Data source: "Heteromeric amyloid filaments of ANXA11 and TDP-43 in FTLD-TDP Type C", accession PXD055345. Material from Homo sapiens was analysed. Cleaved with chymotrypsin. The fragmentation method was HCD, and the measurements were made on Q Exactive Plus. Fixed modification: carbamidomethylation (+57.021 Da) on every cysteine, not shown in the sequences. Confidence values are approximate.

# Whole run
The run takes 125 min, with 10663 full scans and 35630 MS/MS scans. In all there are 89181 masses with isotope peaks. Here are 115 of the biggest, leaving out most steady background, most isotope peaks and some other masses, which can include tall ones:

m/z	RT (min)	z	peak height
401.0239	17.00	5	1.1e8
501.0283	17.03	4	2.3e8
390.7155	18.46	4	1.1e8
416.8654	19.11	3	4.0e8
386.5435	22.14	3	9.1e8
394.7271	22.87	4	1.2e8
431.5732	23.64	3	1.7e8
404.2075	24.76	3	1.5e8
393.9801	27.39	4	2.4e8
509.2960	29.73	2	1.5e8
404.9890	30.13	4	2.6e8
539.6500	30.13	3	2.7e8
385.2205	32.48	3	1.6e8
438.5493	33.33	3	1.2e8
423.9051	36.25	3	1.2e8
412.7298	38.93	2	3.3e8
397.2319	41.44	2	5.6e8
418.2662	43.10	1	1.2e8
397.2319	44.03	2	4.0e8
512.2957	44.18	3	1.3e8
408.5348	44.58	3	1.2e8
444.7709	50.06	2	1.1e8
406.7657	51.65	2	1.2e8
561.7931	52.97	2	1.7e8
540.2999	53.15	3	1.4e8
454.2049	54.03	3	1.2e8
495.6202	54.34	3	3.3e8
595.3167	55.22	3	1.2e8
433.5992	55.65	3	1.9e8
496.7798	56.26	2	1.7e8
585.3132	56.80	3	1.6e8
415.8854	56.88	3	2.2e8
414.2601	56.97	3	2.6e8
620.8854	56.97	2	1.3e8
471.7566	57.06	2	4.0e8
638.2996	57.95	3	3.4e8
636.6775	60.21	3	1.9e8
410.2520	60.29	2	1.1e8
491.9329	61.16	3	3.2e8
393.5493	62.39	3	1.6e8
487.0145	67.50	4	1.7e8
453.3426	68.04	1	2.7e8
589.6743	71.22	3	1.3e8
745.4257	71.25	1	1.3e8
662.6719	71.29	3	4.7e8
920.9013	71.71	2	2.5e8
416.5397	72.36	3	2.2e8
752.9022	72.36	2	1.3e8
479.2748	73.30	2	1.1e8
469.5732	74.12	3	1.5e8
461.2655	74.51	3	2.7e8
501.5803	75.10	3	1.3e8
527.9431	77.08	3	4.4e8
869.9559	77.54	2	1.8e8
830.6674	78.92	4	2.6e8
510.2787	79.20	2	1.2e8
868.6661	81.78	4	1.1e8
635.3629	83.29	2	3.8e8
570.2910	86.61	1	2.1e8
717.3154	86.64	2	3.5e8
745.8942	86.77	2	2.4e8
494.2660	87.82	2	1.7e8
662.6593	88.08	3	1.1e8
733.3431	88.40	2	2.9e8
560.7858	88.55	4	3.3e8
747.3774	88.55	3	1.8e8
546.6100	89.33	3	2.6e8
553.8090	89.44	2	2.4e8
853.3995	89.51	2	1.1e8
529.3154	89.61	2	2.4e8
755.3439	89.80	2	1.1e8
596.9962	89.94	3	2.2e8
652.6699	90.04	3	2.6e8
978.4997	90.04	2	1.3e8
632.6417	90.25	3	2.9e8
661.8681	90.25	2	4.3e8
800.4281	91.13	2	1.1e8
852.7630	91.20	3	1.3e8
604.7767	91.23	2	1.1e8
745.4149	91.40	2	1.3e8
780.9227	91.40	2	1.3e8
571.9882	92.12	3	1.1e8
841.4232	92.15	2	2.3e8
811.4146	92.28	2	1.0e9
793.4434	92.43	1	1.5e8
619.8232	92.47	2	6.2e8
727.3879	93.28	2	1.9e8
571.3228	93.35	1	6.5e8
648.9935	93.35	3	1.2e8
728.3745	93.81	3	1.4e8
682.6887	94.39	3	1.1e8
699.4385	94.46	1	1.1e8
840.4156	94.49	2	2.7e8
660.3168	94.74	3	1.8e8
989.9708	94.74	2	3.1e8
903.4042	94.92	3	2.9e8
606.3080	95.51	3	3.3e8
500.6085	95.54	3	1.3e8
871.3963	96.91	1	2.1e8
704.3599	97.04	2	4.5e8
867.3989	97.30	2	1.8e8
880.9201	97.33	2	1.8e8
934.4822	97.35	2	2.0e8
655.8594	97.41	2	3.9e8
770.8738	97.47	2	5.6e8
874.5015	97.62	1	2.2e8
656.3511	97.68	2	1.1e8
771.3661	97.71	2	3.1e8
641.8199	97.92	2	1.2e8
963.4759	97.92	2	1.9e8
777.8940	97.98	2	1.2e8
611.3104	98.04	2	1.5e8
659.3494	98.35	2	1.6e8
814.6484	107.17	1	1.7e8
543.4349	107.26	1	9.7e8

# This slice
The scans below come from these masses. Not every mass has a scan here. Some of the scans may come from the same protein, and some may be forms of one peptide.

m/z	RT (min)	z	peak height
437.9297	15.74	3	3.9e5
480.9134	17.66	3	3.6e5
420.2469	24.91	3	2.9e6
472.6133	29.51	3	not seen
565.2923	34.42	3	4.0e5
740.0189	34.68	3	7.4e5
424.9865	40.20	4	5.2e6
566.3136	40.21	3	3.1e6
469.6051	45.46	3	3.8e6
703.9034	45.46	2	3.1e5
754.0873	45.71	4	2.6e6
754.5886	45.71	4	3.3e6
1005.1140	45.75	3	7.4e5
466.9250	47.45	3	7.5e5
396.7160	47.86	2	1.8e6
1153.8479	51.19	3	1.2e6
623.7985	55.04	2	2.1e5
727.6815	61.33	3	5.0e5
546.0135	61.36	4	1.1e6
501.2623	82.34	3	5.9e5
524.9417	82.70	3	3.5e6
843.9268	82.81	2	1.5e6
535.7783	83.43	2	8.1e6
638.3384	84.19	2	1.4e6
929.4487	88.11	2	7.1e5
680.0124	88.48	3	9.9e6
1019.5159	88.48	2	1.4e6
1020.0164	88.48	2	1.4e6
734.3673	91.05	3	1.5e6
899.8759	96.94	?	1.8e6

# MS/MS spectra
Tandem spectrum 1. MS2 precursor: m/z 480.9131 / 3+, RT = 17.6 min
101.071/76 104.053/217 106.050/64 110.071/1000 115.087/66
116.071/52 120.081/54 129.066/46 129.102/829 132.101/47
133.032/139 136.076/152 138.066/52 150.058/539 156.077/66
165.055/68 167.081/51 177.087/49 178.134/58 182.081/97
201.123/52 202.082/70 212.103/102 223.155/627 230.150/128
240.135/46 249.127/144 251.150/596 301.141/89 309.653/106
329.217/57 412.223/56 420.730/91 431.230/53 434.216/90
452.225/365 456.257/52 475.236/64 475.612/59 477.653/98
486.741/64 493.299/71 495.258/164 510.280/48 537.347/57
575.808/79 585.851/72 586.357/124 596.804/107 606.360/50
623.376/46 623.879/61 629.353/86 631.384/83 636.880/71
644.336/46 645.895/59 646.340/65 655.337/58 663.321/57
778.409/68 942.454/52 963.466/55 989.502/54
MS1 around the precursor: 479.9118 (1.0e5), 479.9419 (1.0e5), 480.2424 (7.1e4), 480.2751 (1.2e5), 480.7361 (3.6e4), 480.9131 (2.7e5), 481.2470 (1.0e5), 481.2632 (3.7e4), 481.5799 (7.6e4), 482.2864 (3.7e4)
Identified fragments:
- y1, 150.058
- y2, 249.127
- y5, 606.360
- y7, 778.409
- y9, 989.502
- y9^2, 495.258
- b2, 251.150
- b4, 452.225
- b6, 663.321
- b9, 963.466
- b11^2, 596.804
- b12^2, 646.340
- y9-NH3^2, 486.741
- b4-H2O, 434.216
- a2, 223.155
- prec-NH3^3, 475.236
- IS internal, 201.123
- SN internal, 202.082
- NP internal, 212.103
- KT internal, 230.150
- TKV internal, 329.217
- Imm-M, 104.053
- Imm-H, 110.071
Ranked matches:
  HISNPNGDKTKVM (confidence 0.99)
From: Actin-related protein 2/3 complex subunit 2 (ARPC2, O15144)

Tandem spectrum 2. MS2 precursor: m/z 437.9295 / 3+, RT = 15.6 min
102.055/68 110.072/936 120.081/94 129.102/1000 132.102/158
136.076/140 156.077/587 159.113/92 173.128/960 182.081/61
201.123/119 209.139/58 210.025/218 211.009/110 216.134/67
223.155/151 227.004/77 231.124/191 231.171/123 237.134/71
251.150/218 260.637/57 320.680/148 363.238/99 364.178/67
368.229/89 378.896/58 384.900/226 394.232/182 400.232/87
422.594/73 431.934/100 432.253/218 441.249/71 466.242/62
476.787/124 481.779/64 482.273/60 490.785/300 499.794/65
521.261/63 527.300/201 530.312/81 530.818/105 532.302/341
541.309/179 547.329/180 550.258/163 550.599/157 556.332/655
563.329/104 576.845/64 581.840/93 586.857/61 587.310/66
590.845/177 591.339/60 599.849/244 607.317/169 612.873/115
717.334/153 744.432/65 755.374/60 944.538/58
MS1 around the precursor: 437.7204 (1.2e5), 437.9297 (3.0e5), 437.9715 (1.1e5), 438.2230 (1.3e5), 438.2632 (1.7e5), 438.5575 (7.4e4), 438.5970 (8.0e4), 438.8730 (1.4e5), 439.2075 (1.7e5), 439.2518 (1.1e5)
Identified fragments:
- y1, 132.102
- y2, 231.171
- y3, 368.229
- y6^2, 363.238
- y9^2, 556.332
- y10^2, 612.873
- b2, 201.123
- b5, 587.310
- b8, 944.538
- b9^2, 541.309
- b10^2, 590.845
- y9-H2O^2, 547.329
- b4-NH3, 441.249
- b9-H2O^2, 532.302
- b10-H2O^2, 581.840
- a2, 173.128
- prec-H2O^3, 431.934
- prec-NH3^3, 432.253
- HV-CO internal, 209.139
- HV internal, 237.134
- Imm-E, 102.055
- Imm-H, 110.072
Ranked matches:
  SLTRETKKHVL (confidence 0.99)
From: Thy-1 membrane glycoprotein (THY1, P04216)

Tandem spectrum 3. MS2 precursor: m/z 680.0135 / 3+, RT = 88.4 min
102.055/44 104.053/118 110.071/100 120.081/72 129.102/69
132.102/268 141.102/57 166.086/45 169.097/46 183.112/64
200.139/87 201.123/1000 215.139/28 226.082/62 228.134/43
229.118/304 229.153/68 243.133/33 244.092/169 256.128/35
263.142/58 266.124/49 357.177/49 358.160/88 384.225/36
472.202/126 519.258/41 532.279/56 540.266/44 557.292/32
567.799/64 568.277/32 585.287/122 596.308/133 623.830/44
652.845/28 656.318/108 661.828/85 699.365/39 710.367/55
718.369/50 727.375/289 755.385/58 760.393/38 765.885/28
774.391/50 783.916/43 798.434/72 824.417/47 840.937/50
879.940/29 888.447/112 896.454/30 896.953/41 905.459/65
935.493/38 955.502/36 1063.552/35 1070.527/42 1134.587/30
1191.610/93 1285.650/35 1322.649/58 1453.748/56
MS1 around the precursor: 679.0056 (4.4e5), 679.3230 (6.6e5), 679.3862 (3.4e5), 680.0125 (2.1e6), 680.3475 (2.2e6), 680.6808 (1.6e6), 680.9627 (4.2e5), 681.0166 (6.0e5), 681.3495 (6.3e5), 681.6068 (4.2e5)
Identified fragments:
- y1, 132.102
- y2, 263.142
- y5, 519.258
- y6, 656.318
- y7, 755.385
- y9, 955.502
- y10, 1070.527
- y12, 1285.650
- y14, 1453.748
- y14^2, 727.375
- y15^2, 783.916
- y16^2, 840.937
- y17^2, 905.459
- b2, 229.118
- b3, 358.160
- b4, 472.202
- b5, 585.287
- b14^2, 760.393
- b15^2, 824.417
- b17^2, 888.447
- y14-H2O^2, 718.369
- y17-H2O^2, 896.454
- y17-NH3^2, 896.953
- b17-NH3^2, 879.940
- a2, 201.123
- a5, 557.292
- PA-CO internal, 141.102
- PA internal, 169.097
- NL-CO internal, 200.139
- LE-CO internal, 215.139
- EN-H2O internal, 226.082
- NL internal, 228.134
- LE internal, 243.133
- EN internal, 244.092
- PAS internal, 256.128
- HQ internal, 266.124
- LEN internal, 357.177
- PASK internal, 384.225
- Imm-E, 102.055
- Imm-M, 104.053
- Imm-H, 110.071
Ranked matches:
  DLENLPASKDSIVHQAGML (confidence 0.99)
From: Actin-related protein 2/3 complex subunit 2 (ARPC2, O15144)

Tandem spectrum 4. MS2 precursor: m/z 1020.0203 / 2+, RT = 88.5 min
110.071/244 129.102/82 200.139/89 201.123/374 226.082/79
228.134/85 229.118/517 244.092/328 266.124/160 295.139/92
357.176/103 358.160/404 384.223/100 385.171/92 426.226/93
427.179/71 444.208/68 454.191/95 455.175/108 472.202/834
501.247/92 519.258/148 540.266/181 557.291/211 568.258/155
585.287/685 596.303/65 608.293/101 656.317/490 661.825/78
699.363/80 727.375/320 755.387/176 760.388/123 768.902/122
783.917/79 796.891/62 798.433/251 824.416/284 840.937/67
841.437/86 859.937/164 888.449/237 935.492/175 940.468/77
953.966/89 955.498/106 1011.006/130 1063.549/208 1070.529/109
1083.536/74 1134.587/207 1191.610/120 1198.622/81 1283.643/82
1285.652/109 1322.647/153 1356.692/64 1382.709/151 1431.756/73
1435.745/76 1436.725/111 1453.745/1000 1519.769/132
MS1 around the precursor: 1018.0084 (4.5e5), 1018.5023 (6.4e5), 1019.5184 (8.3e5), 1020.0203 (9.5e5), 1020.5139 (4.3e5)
Identified fragments:
- y5, 519.258
- y6, 656.317
- y7, 755.387
- y9, 955.498
- y10, 1070.529
- y11, 1198.622
- y12, 1285.652
- y13, 1356.692
- y14, 1453.745
- y14^2, 727.375
- y15^2, 783.917
- y16^2, 840.937
- b2, 229.118
- b3, 358.160
- b4, 472.202
- b5, 585.287
- b10, 1083.536
- b12, 1283.643
- b13, 1382.709
- b14, 1519.769
- b14^2, 760.388
- b15^2, 824.416
- b16^2, 859.937
- b17^2, 888.449
- b18^2, 953.966
- y14-H2O, 1435.745
- y14-NH3, 1436.725
- b4-H2O, 454.191
- b4-NH3, 455.175
- b5-NH3, 568.258
- a2, 201.123
- a4, 444.208
- a5, 557.291
- prec-NH3^2, 1011.006
- NL-CO internal, 200.139
- EN-H2O internal, 226.082
- NL internal, 228.134
- EN internal, 244.092
- HQ internal, 266.124
- LEN internal, 357.176
- PASK internal, 384.223
- Imm-H, 110.071
- y16^2 M+1, 841.437
Ranked matches:
  DLENLPASKDSIVHQAGML via the M+1 peak (confidence 0.99)
From: Actin-related protein 2/3 complex subunit 2 (ARPC2, O15144)

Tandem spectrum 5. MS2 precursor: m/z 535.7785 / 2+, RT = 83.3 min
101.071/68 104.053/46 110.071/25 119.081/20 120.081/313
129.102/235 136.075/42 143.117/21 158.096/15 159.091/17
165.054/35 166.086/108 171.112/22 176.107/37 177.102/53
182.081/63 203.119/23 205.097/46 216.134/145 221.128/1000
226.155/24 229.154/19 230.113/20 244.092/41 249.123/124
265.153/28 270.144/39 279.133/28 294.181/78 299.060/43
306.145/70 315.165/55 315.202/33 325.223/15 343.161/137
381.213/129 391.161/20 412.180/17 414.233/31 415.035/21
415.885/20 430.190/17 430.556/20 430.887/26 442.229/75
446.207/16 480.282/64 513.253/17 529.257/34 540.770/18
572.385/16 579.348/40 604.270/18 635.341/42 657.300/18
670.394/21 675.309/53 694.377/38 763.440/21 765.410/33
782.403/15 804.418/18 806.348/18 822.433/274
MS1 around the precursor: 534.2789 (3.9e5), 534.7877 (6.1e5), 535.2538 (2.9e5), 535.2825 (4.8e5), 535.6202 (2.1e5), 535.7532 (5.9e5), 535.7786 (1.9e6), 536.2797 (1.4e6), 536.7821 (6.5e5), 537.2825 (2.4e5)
Identified fragments:
- y1, 166.086
- y2, 294.181
- y3, 381.213
- y4, 480.282
- y5, 579.348
- y6, 694.377
- y7, 765.410
- y8, 822.433
- b2, 249.123
- b3, 306.145
- y8-H2O, 804.418
- a2, 221.128
- FG-CO internal, 177.102
- FG internal, 205.097
- SK internal, 216.134
- GAD internal, 244.092
- VSK internal, 315.202
- GADV internal, 343.161
- FGAD internal, 391.161
- Imm-F, 120.081
Ranked matches:
  TFGADVVSKF (confidence 0.99)
From: Serine/threonine-protein phosphatase PP1-beta catalytic subunit (PPP1CB, P62140)

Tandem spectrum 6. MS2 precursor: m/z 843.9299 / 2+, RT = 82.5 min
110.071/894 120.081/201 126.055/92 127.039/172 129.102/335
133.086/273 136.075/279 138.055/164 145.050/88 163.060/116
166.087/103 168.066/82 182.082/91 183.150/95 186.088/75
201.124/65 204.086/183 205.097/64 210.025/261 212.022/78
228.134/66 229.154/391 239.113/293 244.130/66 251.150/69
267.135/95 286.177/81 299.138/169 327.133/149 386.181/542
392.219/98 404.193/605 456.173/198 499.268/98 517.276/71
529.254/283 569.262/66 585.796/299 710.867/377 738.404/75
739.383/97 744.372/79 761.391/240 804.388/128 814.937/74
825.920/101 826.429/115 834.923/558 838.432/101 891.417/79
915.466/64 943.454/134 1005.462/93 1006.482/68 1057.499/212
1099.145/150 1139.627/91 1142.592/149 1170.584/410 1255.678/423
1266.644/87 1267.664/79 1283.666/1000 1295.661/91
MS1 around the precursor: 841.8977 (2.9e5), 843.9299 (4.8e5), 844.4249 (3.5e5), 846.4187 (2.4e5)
Identified fragments:
- y1, 166.087
- y2, 267.135
- y3, 404.193
- y4, 517.276
- b2, 186.088
- b9, 943.454
- b10, 1057.499
- b10^2, 529.254
- b11, 1170.584
- b11^2, 585.796
- b12, 1283.666
- b13^2, 710.867
- b14^2, 761.391
- y3-H2O, 386.181
- y4-H2O, 499.268
- b4-NH3, 327.133
- b12-NH3, 1266.644
- a9, 915.466
- a11, 1142.592
- a12, 1255.678
- prec-H2O^2, 834.923
- IN internal, 228.134
- HT internal, 239.113
- IH internal, 251.150
- Imm-H, 110.071
- Imm-F, 120.081
Ranked matches:
  NASARDNTINLIHTF (confidence 0.99)
From: Actin-related protein 2/3 complex subunit 2 (ARPC2, O15144)

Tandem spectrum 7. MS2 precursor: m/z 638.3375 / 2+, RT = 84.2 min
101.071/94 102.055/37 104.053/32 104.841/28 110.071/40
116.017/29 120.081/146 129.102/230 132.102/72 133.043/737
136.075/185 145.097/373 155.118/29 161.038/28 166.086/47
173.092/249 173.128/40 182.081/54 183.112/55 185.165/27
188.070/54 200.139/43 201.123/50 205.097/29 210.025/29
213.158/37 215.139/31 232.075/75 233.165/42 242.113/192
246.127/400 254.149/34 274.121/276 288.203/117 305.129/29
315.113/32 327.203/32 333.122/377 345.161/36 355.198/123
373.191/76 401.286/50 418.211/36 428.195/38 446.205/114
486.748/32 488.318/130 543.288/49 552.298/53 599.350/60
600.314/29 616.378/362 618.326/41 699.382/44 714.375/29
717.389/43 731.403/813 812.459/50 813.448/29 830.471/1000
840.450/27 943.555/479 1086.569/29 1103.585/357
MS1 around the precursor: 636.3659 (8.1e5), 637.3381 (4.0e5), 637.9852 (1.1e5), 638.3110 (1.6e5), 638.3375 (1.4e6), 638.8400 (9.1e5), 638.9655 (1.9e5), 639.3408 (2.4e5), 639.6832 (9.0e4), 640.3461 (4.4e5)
Identified fragments:
- y1, 132.102
- y2, 288.203
- y3, 401.286
- y4, 488.318
- y5, 616.378
- y6, 731.403
- y7, 830.471
- y8, 943.555
- y9, 1103.585
- y9^2, 552.298
- b2, 173.092
- b3, 333.122
- b4, 446.205
- y5-NH3, 599.350
- y6-NH3, 714.375
- y7-H2O, 812.459
- y7-NH3, 813.448
- y9-H2O^2, 543.288
- b3-H2O, 315.113
- b4-H2O, 428.195
- a2, 145.097
- a3, 305.129
- a4, 418.211
- SL-CO internal, 173.128
- SL-H2O internal, 183.112
- LV-CO internal, 185.165
- SL internal, 201.123
- LV internal, 213.158
- AC internal, 232.075
- CL-CO internal, 246.127
- CL internal, 274.121
- ACL internal, 345.161
- CLV internal, 373.191
- Imm-Q, 101.071
- Imm-C(cam), 133.043
Ranked matches:
  TACLVDQSLRL (confidence 0.99)
From: Thy-1 membrane glycoprotein (THY1, P04216)

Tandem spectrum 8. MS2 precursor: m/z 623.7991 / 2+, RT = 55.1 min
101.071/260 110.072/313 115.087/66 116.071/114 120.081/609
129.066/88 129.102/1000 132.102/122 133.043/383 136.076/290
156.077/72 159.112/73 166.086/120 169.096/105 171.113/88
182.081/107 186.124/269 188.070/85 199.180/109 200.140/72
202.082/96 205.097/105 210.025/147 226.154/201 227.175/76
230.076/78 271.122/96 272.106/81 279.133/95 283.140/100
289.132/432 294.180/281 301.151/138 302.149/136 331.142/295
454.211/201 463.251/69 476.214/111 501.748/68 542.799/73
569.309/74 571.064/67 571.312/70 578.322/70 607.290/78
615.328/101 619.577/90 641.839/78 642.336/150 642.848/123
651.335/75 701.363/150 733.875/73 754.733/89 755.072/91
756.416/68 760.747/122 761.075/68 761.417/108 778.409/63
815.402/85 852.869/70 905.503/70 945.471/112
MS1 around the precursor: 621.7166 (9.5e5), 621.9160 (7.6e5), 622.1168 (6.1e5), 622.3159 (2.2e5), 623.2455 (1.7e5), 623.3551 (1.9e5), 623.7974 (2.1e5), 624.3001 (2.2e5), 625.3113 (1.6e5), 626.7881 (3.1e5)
Identified fragments:
- y1, 205.097
- y4, 476.214
- y6, 701.363
- y7, 815.402
- b2, 202.082
- b3, 301.151
- b3-H2O, 283.140
Ranked matches:
  NSVMNPKPSSW (confidence 0.90)
From: WW domain-containing transcription regulator protein 1 (WWTR1, Q9GZV5)

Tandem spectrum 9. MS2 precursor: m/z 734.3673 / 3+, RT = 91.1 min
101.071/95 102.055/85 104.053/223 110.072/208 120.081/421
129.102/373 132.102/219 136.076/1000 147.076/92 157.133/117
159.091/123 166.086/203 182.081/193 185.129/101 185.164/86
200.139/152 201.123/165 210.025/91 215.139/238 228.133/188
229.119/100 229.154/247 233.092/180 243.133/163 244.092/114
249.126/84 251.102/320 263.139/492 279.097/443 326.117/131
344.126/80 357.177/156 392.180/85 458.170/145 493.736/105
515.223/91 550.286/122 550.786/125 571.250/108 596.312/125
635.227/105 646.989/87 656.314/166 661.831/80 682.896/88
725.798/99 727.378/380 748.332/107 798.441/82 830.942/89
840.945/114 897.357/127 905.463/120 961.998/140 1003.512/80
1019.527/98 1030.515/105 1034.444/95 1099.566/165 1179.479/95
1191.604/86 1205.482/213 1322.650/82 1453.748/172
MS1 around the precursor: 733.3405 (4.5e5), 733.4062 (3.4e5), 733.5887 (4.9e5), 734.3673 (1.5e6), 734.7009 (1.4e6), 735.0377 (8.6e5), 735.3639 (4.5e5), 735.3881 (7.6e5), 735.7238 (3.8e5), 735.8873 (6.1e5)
Against scan 3, the neutral mass is about 163.06 Da heavier. The peaks in common include scan 3's y1, y2, y6, y14, y14^2, y16^2 and y17^2. Moved by the same mass: that scan's b2 to 392.180 (b3 here).
Identified fragments:
- y1, 132.102
- y2, 263.139
- y6, 656.314
- y14, 1453.748
- y14^2, 727.378
- y16^2, 840.945
- y17^2, 905.463
- y18^2, 961.998
- y19^2, 1019.527
- b2, 279.097
- b3, 392.180
- a2, 251.102
- LEN internal, 357.177
- Imm-Q, 101.071
- Imm-E, 102.055
- Imm-M, 104.053
- Imm-H, 110.072
- Imm-Y, 136.076
Ranked matches:
  YDLENLPASKDSIVHQAGML (confidence 0.90)
From: Actin-related protein 2/3 complex subunit 2 (ARPC2, O15144)

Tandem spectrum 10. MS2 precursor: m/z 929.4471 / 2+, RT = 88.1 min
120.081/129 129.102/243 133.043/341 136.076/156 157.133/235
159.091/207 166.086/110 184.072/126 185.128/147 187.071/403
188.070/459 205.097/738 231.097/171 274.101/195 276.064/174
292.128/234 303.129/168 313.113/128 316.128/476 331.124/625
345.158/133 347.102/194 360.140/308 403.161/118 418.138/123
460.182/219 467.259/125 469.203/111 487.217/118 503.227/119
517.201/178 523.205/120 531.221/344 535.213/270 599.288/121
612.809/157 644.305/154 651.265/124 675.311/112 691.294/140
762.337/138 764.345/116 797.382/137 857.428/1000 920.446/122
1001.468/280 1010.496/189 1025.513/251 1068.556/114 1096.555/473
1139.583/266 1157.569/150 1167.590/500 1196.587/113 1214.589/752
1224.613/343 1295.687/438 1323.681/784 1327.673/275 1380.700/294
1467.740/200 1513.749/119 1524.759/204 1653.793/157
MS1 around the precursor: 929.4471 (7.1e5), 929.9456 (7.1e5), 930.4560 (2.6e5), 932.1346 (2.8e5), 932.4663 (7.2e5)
Identified fragments:
- y1, 205.097
- y5, 535.213
- y8, 762.337
- y11, 1001.468
- y12, 1157.569
- y13, 1214.589
- y14, 1327.673
- y16, 1513.749
- b2, 185.128
- b3, 345.158
- b4, 460.182
- b5, 531.221
- b6, 644.305
- b8, 857.428
- b10, 1025.513
- b11, 1096.555
- b12, 1167.590
- b13, 1224.613
- b13^2, 612.809
- b14, 1323.681
- b15, 1380.700
- b16, 1467.740
- b17, 1524.759
- b18, 1653.793
- y2-H2O, 316.128
- y5-H2O, 517.201
- y13-H2O, 1196.587
- y13-NH3^2, 599.288
- a2, 157.133
- a5, 503.227
- a11, 1068.556
- a14, 1295.687
- prec-H2O^2, 920.446
- DA internal, 187.071
- SGE internal, 274.101
- CD internal, 276.064
- GSGE internal, 331.124
- CDA internal, 347.102
- PAAAGV internal, 467.259
- Imm-C(cam), 133.043
- Imm-W, 159.091
Ranked matches:
  ALCDALGRPAAAGVGSGEW (confidence 0.99)
From: Ras-interacting protein 1 (RASIP1, Q5U651)

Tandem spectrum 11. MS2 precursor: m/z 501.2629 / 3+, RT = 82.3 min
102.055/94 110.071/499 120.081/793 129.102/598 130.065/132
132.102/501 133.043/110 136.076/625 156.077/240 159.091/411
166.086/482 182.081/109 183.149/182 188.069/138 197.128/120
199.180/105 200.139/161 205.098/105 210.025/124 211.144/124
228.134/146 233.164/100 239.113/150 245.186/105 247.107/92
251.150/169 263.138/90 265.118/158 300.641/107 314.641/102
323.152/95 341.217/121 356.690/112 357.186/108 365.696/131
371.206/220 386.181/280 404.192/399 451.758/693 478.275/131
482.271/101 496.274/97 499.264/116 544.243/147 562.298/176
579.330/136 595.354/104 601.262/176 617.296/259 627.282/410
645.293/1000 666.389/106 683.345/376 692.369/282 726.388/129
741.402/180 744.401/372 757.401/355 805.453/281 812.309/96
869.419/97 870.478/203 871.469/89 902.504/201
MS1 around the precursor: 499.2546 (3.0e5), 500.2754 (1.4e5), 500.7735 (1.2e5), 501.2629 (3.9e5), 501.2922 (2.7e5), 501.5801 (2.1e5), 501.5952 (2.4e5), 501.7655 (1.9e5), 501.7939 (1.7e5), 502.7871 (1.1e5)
Identified fragments:
- y1, 166.086
- y3, 404.192
- y6, 744.401
- b5, 544.243
- b6, 645.293
- b6^2, 323.152
- y3-H2O, 386.181
- y4-H2O, 499.264
- y6-H2O, 726.388
- b6-H2O, 627.282
- b6-NH3^2, 314.641
- a6, 617.296
- INL internal, 341.217
- NLIH internal, 478.275
- Imm-H, 110.071
- Imm-F, 120.081
Ranked matches:
  SARDNTINLIHTF (confidence 0.90)
From: Actin-related protein 2/3 complex subunit 2 (ARPC2, O15144)

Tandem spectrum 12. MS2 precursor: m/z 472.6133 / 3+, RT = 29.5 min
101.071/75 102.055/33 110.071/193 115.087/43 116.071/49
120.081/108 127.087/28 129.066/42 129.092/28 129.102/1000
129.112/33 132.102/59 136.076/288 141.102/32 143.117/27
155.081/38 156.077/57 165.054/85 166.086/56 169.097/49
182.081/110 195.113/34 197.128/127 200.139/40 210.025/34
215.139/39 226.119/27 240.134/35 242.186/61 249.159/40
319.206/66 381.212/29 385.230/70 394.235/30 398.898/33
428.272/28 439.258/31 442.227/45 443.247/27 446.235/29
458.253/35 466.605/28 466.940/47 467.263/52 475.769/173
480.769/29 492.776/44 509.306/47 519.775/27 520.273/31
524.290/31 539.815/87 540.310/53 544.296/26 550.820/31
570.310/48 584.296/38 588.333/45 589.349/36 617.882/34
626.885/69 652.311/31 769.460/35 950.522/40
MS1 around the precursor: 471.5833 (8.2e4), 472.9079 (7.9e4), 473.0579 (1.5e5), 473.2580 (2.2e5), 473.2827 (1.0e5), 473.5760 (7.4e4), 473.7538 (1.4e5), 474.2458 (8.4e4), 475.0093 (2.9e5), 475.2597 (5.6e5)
Identified fragments:
- y1, 182.081
- y3, 381.212
- y4, 509.306
- y5^2, 319.206
- y8, 950.522
- y8^2, 475.769
- y9^2, 539.815
- b11^2, 617.882
- a2, 197.128
- prec-H2O^3, 466.605
- prec-NH3^3, 466.940
- KPSE internal, 442.227
- Imm-Q, 101.071
- Imm-E, 102.055
- Imm-Y, 136.076
Ranked matches:
  [Gln->pyro-Glu]-QILKPSEKKAKY (confidence 0.99)
From: Serine/threonine-protein phosphatase PP1-beta catalytic subunit (PPP1CB, P62140)

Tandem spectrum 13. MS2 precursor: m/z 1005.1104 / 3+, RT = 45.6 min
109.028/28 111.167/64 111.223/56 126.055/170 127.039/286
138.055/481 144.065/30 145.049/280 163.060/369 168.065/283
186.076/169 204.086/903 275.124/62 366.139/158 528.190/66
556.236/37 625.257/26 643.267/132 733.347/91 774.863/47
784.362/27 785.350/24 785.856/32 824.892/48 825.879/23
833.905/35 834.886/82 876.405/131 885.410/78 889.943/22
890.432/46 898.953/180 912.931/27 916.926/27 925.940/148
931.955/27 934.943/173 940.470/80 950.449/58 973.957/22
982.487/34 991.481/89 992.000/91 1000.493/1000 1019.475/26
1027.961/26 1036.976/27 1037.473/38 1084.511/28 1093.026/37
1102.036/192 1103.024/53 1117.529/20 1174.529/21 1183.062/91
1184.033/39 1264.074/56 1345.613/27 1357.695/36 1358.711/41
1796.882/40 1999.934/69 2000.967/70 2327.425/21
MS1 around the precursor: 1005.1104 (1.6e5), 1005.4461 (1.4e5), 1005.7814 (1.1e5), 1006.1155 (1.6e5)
Identified fragments:
- b2, 275.124
- b5, 556.236
- b6, 643.267
- b9, 950.449
- b14^2, 733.347
- b6-H2O, 625.257
- b10-H2O, 1019.475
- b15-H2O^2, 774.863
- b16-NH3^2, 824.892
- HexNAc fragment oxonium, 138.055
- HexNAc fragment oxonium, 144.065
- HexNAc-2H2O oxonium, 168.065
- HexNAc-H2O oxonium, 186.076
- HexNAc oxonium, 204.086
- HexHexNAc oxonium, 366.139
- Hex2HexNAc oxonium, 528.190
- Y0^2, 898.953
- Y1^2, 1000.493
- Y2^2, 1102.036
- Y3^2, 1183.062
- Y4^2, 1264.074
- Y0, 1796.882
Ranked matches:
  HHSGHSPPISSQN[Glycan:HexNAc2Hex5]VTVL (confidence 0.90)
From: Thy-1 membrane glycoprotein (THY1, P04216)

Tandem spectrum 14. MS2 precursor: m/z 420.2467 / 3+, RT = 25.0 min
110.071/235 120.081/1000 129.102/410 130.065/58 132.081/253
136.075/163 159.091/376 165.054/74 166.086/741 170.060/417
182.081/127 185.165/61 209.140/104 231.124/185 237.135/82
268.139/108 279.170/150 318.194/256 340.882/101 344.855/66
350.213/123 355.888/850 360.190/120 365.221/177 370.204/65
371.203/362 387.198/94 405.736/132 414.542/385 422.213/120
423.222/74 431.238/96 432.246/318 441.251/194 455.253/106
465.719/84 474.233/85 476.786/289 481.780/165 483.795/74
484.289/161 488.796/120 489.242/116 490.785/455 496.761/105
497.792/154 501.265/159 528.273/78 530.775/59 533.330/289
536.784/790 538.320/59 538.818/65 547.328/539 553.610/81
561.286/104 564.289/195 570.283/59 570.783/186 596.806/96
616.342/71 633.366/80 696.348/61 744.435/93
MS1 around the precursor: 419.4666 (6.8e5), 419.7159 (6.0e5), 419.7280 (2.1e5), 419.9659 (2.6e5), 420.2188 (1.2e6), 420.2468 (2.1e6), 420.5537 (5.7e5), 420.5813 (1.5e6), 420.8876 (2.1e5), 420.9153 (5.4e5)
Identified fragments:
- y1, 166.086
- y2, 279.170
- b3, 387.198
- b5, 616.342
- b6, 744.435
- b7^2, 441.251
- b8^2, 490.785
- b9^2, 547.328
- b7-H2O^2, 432.246
- b8-H2O^2, 481.780
- b9-H2O^2, 538.320
- b9-NH3^2, 538.818
- Imm-H, 110.071
- Imm-F, 120.081
Ranked matches:
  TRETKKHVLF (confidence 0.99)
From: Thy-1 membrane glycoprotein (THY1, P04216)

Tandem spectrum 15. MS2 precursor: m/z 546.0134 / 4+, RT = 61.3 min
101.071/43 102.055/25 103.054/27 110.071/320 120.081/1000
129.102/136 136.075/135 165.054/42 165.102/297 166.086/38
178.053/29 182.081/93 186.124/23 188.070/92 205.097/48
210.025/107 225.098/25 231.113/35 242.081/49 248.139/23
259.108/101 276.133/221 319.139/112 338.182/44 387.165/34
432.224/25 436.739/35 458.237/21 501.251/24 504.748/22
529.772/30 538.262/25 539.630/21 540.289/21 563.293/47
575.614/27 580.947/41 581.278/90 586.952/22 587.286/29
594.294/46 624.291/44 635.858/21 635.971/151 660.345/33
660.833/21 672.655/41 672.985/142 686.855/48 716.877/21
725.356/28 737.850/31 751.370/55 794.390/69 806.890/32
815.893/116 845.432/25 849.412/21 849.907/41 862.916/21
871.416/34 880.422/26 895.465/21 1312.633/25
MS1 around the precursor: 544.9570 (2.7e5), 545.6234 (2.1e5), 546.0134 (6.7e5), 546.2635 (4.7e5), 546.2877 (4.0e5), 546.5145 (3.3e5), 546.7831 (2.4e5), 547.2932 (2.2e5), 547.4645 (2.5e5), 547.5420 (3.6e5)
Identified fragments:
- y1, 182.081
- y2, 319.139
- y3, 432.224
- y7^2, 436.739
- y9^2, 529.772
- y10^2, 594.294
- y12^2, 686.855
- y12^3, 458.237
- y13^2, 751.370
- y13^3, 501.251
- y14^2, 815.893
- y15^3, 586.952
- y16^3, 635.971
- b2, 276.133
- y14-H2O^2, 806.890
- y15-NH3^2, 871.416
- b2-NH3, 259.108
- a2, 248.139
- GK internal, 186.124
- Imm-Q, 101.071
- Imm-E, 102.055
- Imm-H, 110.071
- Imm-F, 120.081
- Imm-Y, 136.075
- y15^3 M+1, 587.286
Ranked matches:
  FQFQEEGKEGENRAVIHY (confidence 0.99)
From: Actin-related protein 2/3 complex subunit 2 (ARPC2, O15144)

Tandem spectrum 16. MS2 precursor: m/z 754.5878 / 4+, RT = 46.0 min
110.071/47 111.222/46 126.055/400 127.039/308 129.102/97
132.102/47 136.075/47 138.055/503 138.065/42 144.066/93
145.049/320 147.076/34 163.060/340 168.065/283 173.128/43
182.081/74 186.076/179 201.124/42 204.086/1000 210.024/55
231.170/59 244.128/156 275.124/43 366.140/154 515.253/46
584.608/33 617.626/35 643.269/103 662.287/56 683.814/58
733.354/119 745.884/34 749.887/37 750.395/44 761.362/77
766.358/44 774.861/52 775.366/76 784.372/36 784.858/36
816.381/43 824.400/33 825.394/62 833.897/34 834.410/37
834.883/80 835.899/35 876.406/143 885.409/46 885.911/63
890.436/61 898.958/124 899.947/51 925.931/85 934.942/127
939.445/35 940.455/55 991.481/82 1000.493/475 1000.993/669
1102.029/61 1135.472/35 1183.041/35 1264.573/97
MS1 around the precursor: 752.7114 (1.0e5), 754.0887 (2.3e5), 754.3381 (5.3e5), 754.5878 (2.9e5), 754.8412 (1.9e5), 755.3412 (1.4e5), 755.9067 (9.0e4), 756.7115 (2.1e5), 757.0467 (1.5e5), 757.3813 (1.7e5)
Identified fragments:
- y1, 132.102
- y2, 231.170
- b2, 275.124
- b2^2, 138.065
- b6, 643.269
- b13^2, 683.814
- b14^2, 733.354
- b15-H2O^2, 774.861
- b15-NH3^2, 775.366
- b16-H2O^2, 824.400
- HexNAc fragment oxonium, 138.055
- HexNAc fragment oxonium, 144.066
- HexNAc-2H2O oxonium, 168.065
- HexNAc-H2O oxonium, 186.076
- HexNAc oxonium, 204.086
- HexHexNAc oxonium, 366.140
- Y0^2, 898.958
- Y1^2, 1000.493
- Y2^2, 1102.029
- IS-CO internal, 173.128
- IS internal, 201.124
- Imm-H, 110.071
- Y1^2 M+1, 1000.993
Ranked matches:
  HHSGHSPPISSQN[Glycan:HexNAc2Hex5]VTVL via the M+2 peak (confidence 0.90)
From: Thy-1 membrane glycoprotein (THY1, P04216)

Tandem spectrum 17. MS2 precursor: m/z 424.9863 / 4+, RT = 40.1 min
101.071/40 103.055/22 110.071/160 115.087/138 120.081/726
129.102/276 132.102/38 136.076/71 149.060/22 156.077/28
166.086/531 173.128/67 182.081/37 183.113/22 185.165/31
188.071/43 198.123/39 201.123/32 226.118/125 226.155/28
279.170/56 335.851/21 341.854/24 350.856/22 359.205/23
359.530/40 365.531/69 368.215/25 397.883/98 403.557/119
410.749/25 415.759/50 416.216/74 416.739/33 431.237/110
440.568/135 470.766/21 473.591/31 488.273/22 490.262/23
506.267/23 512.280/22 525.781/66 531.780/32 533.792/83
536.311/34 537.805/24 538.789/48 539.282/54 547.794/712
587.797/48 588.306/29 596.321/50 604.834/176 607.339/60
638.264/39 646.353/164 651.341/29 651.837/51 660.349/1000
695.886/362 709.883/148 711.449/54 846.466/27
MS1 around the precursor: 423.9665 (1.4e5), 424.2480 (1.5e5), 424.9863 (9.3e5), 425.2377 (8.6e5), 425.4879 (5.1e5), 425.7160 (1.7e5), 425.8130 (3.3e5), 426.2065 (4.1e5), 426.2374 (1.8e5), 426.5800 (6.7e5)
Identified fragments:
- y1, 166.086
- y2, 279.170
- b9^2, 512.280
- b9^3, 341.854
- b10^2, 547.794
- b10^3, 365.531
- b11^2, 596.321
- b11^3, 397.883
- b12^2, 660.349
- b12^3, 440.568
- b13^2, 709.883
- b13^3, 473.591
- y11-H2O^2, 604.834
- b10-H2O^2, 538.789
- b10-NH3^2, 539.282
- b12-H2O^2, 651.341
- b12-NH3^2, 651.837
- PQ-CO internal, 198.123
- PQ internal, 226.118
- Imm-Q, 101.071
- Imm-H, 110.071
- Imm-F, 120.081
Ranked matches:
  KEGRRASHTAPQVLF (confidence 0.90)
From: Actin-related protein 2/3 complex subunit 2 (ARPC2, O15144)

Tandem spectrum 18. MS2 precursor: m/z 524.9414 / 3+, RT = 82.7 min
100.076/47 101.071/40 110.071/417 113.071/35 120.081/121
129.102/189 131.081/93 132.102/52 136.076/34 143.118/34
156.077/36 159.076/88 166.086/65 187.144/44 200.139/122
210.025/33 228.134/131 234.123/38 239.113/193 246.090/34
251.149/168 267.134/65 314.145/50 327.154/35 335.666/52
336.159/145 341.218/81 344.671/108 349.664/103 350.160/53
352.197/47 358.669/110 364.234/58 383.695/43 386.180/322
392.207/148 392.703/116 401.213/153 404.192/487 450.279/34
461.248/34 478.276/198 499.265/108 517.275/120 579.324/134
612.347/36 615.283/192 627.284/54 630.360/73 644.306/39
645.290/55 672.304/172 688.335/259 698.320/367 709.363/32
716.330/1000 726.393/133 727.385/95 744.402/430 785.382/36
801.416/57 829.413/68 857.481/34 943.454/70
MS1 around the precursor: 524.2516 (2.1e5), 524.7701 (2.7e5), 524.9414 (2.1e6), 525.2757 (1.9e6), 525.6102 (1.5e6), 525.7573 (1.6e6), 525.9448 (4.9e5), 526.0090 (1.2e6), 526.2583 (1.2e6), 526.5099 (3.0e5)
Compared with scan 11, the neutral mass is about 71.04 Da heavier. Recurring here: scan 11's y1, y3 and y6. Shifted by that mass, divided by the ion's charge: scan 11's b5 to 615.283 (b6 here), b6 to 716.330 (b7 here), b6^2 to 358.669 (b7^2 here).
Identified fragments:
- y1, 166.086
- y2, 267.134
- y3, 404.192
- y4, 517.275
- y5, 630.360
- y6, 744.402
- y7, 857.481
- b2, 159.076
- b6, 615.283
- b7, 716.330
- b7^2, 358.669
- b8, 829.413
- b9, 943.454
- y3-H2O, 386.180
- y4-H2O, 499.265
- y5-H2O, 612.347
- y6-H2O, 726.393
- b7-H2O, 698.320
- b7-H2O^2, 349.664
- a2, 131.081
- a7, 688.335
- a8, 801.416
- IN-CO internal, 200.139
- IN internal, 228.134
- HT internal, 239.113
- IH internal, 251.149
- INL internal, 341.218
- IHT internal, 352.197
- LIH internal, 364.234
- NLIH internal, 478.276
- Imm-H, 110.071
- Imm-F, 120.081
Ranked matches:
  ASARDNTINLIHTF (confidence 0.99)
From: Actin-related protein 2/3 complex subunit 2 (ARPC2, O15144)

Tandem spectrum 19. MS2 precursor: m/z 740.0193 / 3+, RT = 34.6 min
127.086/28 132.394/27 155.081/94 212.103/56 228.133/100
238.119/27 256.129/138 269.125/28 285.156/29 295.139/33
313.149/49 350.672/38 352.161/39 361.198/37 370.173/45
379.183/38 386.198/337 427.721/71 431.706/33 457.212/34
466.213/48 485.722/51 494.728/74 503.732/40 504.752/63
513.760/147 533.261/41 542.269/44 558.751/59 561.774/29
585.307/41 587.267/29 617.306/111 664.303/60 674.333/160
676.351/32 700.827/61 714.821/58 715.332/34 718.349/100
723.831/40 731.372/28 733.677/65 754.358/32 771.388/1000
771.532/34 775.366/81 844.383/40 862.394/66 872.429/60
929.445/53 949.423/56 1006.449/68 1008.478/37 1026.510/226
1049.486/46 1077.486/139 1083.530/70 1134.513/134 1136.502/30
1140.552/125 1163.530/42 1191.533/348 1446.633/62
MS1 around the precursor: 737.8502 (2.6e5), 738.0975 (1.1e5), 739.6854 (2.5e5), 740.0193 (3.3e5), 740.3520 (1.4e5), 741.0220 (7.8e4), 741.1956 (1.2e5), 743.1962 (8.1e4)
Identified fragments:
- y2, 361.198
- y6, 674.333
- y7, 771.388
- y7^2, 386.198
- y8, 872.429
- y9, 929.445
- y10, 1026.510
- y10^2, 513.760
- y11, 1083.530
- y11^2, 542.269
- y12, 1140.552
- b7, 617.306
- b8, 718.349
- b9, 775.366
- b10, 862.394
- b10^2, 431.706
- b11, 949.423
- b12, 1006.449
- b12^2, 503.732
- b13, 1077.486
- b14, 1134.513
- b15, 1191.533
- b18, 1446.633
- b18^2, 723.831
- y7-NH3, 754.358
- y8-H2O^2, 427.721
- y10-H2O^2, 504.752
- y11-H2O^2, 533.261
- y12-H2O^2, 561.774
- b8-H2O^2, 350.672
- b9-H2O^2, 379.183
- b10-H2O, 844.383
- b11-H2O^2, 466.213
- b12-H2O^2, 494.728
- b14-H2O^2, 558.751
- b15-H2O^2, 587.267
- b17-H2O^2, 664.303
- b18-H2O^2, 714.821
- a15, 1163.530
- prec-H2O^3, 733.677
- GP-CO internal, 127.086
- GP internal, 155.081
- GGP internal, 212.103
- PGT-H2O internal, 238.119
- PGT internal, 256.129
- GGPG internal, 269.125
- GPGT internal, 313.149
Ranked matches:
  RGSGTGTTGSSGAGGPGTPGGAQRW via the M+1 peak (confidence 0.99)
From: Ras-interacting protein 1 (RASIP1, Q5U651)

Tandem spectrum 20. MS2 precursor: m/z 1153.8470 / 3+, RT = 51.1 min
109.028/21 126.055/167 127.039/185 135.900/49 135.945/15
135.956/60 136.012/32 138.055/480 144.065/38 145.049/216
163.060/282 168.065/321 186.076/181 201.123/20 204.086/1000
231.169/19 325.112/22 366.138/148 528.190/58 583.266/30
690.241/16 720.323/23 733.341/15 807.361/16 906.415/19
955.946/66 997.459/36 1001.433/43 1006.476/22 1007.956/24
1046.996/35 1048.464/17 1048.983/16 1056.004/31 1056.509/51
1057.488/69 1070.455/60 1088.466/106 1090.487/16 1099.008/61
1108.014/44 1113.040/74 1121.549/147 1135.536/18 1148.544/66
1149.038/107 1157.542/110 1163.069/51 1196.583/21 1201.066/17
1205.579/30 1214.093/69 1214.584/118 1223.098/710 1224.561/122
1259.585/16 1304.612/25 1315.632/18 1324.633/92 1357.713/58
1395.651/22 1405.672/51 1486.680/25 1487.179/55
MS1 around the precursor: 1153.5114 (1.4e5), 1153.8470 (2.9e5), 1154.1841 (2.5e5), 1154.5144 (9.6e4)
Identified fragments:
- y2, 231.169
- b5, 583.266
- b6, 720.323
- b7, 807.361
- b9, 1001.433
- b10, 1088.466
- b13, 1395.651
- b17^2, 906.415
- b18^2, 955.946
- b19^2, 1006.476
- b20^2, 1056.004
- b10-H2O, 1070.455
- b19-H2O^2, 997.459
- b20-H2O^2, 1046.996
- HexNAc fragment oxonium, 138.055
- HexNAc fragment oxonium, 144.065
- HexNAc-2H2O oxonium, 168.065
- HexNAc-H2O oxonium, 186.076
- HexNAc oxonium, 204.086
- HexHexNAc oxonium, 366.138
- Hex2HexNAc oxonium, 528.190
- Y0^2, 1121.549
- Y1^2, 1223.098
- Y2^2, 1324.633
- Y3^2, 1405.672
- Y4^2, 1486.680
- IS internal, 201.123
- b20^2 M+1, 1056.509
- Y4^2 M+1, 1487.179
Ranked matches:
  TCALHHSGHSPPISSQN[Glycan:HexNAc2Hex5]VTVL via the M+1 peak (confidence 0.90)
From: Thy-1 membrane glycoprotein (THY1, P04216)

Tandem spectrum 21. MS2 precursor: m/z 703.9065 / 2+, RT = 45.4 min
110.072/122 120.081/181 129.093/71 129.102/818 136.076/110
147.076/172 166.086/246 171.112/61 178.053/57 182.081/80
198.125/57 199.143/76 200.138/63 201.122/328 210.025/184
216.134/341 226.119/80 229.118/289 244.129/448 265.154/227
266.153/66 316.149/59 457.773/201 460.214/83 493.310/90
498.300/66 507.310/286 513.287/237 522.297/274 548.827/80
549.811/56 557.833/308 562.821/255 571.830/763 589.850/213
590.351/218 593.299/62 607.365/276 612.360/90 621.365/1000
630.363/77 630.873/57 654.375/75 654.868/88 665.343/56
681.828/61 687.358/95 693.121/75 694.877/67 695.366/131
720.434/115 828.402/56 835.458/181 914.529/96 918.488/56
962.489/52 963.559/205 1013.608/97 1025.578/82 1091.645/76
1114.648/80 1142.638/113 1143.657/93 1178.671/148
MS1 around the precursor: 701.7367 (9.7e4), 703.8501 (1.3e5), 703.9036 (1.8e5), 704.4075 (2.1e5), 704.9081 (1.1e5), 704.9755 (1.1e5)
Identified fragments:
- y1, 166.086
- y2, 265.154
- y6, 720.434
- y7, 835.458
- y8, 963.559
- y9, 1091.645
- y10, 1178.671
- y10^2, 589.850
- y11^2, 654.375
- b2, 229.118
- b3, 316.149
- b6, 687.358
- b9^2, 522.297
- b10, 1142.638
- b10^2, 571.830
- b11^2, 621.365
- b9-H2O, 1025.578
- b9-H2O^2, 513.287
- b10-H2O^2, 562.821
- b11-H2O^2, 612.360
- a2, 201.122
- a10, 1114.648
- SK-H2O internal, 198.125
- VV internal, 199.143
- SK internal, 216.134
- KD internal, 244.129
- Imm-F, 120.081
- y10^2 M+1, 590.351
Ranked matches:
  VESKKDRVTVVF (confidence 0.99)
From: Actin-related protein 2/3 complex subunit 2 (ARPC2, O15144)

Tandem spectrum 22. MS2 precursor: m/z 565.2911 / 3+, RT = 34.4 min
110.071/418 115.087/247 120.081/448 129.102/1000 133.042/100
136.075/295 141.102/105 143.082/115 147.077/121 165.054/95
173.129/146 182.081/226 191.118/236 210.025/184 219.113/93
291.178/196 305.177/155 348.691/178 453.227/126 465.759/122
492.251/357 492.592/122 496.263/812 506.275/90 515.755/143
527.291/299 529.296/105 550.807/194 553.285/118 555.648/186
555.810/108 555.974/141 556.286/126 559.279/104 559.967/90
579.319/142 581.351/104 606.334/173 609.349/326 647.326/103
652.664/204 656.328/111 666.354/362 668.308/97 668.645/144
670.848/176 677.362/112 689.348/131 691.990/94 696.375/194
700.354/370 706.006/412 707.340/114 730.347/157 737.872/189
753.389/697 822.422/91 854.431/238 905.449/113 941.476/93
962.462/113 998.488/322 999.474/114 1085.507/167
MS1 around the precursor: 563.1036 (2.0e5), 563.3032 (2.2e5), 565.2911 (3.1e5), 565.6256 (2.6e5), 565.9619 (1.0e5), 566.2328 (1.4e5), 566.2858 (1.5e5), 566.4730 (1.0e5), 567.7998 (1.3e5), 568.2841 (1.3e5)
Identified fragments:
- y1, 182.081
- y4, 579.319
- y5, 666.354
- y7, 854.431
- y9, 998.488
- y10, 1085.507
- b5, 496.263
- b6, 609.349
- b6^2, 305.177
- b7, 696.375
- b7^2, 348.691
- b8, 753.389
- b10, 941.476
- b14^2, 700.354
- b9-H2O, 822.422
- a6, 581.351
- prec-H2O^3, 559.279
- Imm-Y, 136.075
Ranked matches:
  GRPANISGSTSSQRIY (confidence 0.99)
From: C-myc promoter-binding protein (DENND4A, Q7Z401)

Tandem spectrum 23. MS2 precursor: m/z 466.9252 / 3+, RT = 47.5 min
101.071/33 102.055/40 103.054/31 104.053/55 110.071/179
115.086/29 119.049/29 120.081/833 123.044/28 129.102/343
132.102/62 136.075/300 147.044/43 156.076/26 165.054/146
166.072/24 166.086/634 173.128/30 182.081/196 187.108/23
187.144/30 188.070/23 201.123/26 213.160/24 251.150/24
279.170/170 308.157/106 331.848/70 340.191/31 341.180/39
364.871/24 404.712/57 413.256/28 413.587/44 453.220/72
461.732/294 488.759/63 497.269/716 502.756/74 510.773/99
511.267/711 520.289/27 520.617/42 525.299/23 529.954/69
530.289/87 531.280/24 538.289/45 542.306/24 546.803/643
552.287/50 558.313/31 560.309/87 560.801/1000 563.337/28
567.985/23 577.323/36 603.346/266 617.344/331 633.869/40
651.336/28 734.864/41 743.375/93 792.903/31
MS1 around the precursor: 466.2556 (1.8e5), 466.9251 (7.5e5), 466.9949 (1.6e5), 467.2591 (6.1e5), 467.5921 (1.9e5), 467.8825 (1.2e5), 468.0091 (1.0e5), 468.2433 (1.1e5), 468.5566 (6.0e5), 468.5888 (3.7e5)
Identified fragments:
- y1, 166.086
- y2, 279.170
- b5^2, 340.191
- b6^2, 404.712
- b7^2, 461.732
- b8^2, 511.267
- b9^2, 560.801
- b10^2, 617.344
- b7-NH3^2, 453.220
- b8-NH3^2, 502.756
- b9-NH3^2, 552.287
- VL internal, 213.160
- Imm-Q, 101.071
- Imm-E, 102.055
- Imm-H, 110.071
- Imm-F, 120.081
Ranked matches:
  RQTRHENVVLF (confidence 0.98)
From: Kinase suppressor of Ras 2 (KSR2, Q6VAB6) (or a close relative)

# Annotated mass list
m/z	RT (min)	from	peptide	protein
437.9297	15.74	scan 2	SLTRETKKHVL	THY1
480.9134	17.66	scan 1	HISNPNGDKTKVM	ARPC2
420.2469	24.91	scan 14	TRETKKHVLF	THY1
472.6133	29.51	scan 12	[Gln->pyro-Glu]-QILKPSEKKAKY	PPP1CB
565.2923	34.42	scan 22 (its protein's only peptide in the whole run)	GRPANISGSTSSQRIY	DENND4A (rests on one peptide)
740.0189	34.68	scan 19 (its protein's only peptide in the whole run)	RGSGTGTTGSSGAGGPGTPGGAQRW via the M+1 peak	RASIP1 (rests on one peptide)
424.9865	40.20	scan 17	KEGRRASHTAPQVLF	ARPC2
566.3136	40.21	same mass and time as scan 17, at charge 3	KEGRRASHTAPQVLF	ARPC2
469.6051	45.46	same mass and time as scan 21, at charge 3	VESKKDRVTVVF	ARPC2
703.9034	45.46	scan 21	VESKKDRVTVVF	ARPC2
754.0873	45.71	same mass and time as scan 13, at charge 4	HHSGHSPPISSQN[Glycan:HexNAc2Hex5]VTVL	THY1
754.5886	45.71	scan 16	HHSGHSPPISSQN[Glycan:HexNAc2Hex5]VTVL via the M+2 peak	THY1
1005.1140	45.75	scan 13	HHSGHSPPISSQN[Glycan:HexNAc2Hex5]VTVL	THY1
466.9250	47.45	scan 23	RQTRHENVVLF	KSR2 (or a close relative)
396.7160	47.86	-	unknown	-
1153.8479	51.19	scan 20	TCALHHSGHSPPISSQN[Glycan:HexNAc2Hex5]VTVL via the M+1 peak	THY1
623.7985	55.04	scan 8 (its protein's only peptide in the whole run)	NSVMNPKPSSW	WWTR1 (rests on one peptide)
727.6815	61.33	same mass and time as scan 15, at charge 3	FQFQEEGKEGENRAVIHY	ARPC2
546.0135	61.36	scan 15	FQFQEEGKEGENRAVIHY	ARPC2
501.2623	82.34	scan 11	SARDNTINLIHTF	ARPC2
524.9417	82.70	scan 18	ASARDNTINLIHTF	ARPC2
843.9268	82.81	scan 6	NASARDNTINLIHTF	ARPC2
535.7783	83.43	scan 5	TFGADVVSKF	PPP1CB
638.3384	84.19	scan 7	TACLVDQSLRL	THY1
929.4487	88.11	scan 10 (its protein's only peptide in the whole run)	ALCDALGRPAAAGVGSGEW	RASIP1 (rests on one peptide)
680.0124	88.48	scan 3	DLENLPASKDSIVHQAGML	ARPC2
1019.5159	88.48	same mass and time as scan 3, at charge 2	DLENLPASKDSIVHQAGML	ARPC2
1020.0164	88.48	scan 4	DLENLPASKDSIVHQAGML via the M+1 peak	ARPC2
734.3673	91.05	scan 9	YDLENLPASKDSIVHQAGML	ARPC2
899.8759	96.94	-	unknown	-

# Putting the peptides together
- Scans 1, 3, 4, 6, 9, 11, 15, 17, 18 and 21: 9 peptides of Actin-related protein 2/3 complex subunit 2 (ARPC2, O15144). These scans cover residues 44-56, 97-116, 129-146, 154-165, 186-200 and 233-247 of its 300 residues.
- Scans 2, 7, 13, 14, 16 and 20: 5 peptides of Thy-1 membrane glycoprotein (THY1, P04216). These scans cover residues 26-36, 53-64 and 103-123 of its 161 residues.
- Scans 5 and 12: 2 peptides of Serine/threonine-protein phosphatase PP1-beta catalytic subunit (PPP1CB, P62140). These scans cover residues 225-234 and 293-304 of its 327 residues.
- Scans 10 and 19: 2 peptides of Ras-interacting protein 1 (RASIP1, Q5U651). These scans cover residues 94-118 and 203-221 of its 963 residues.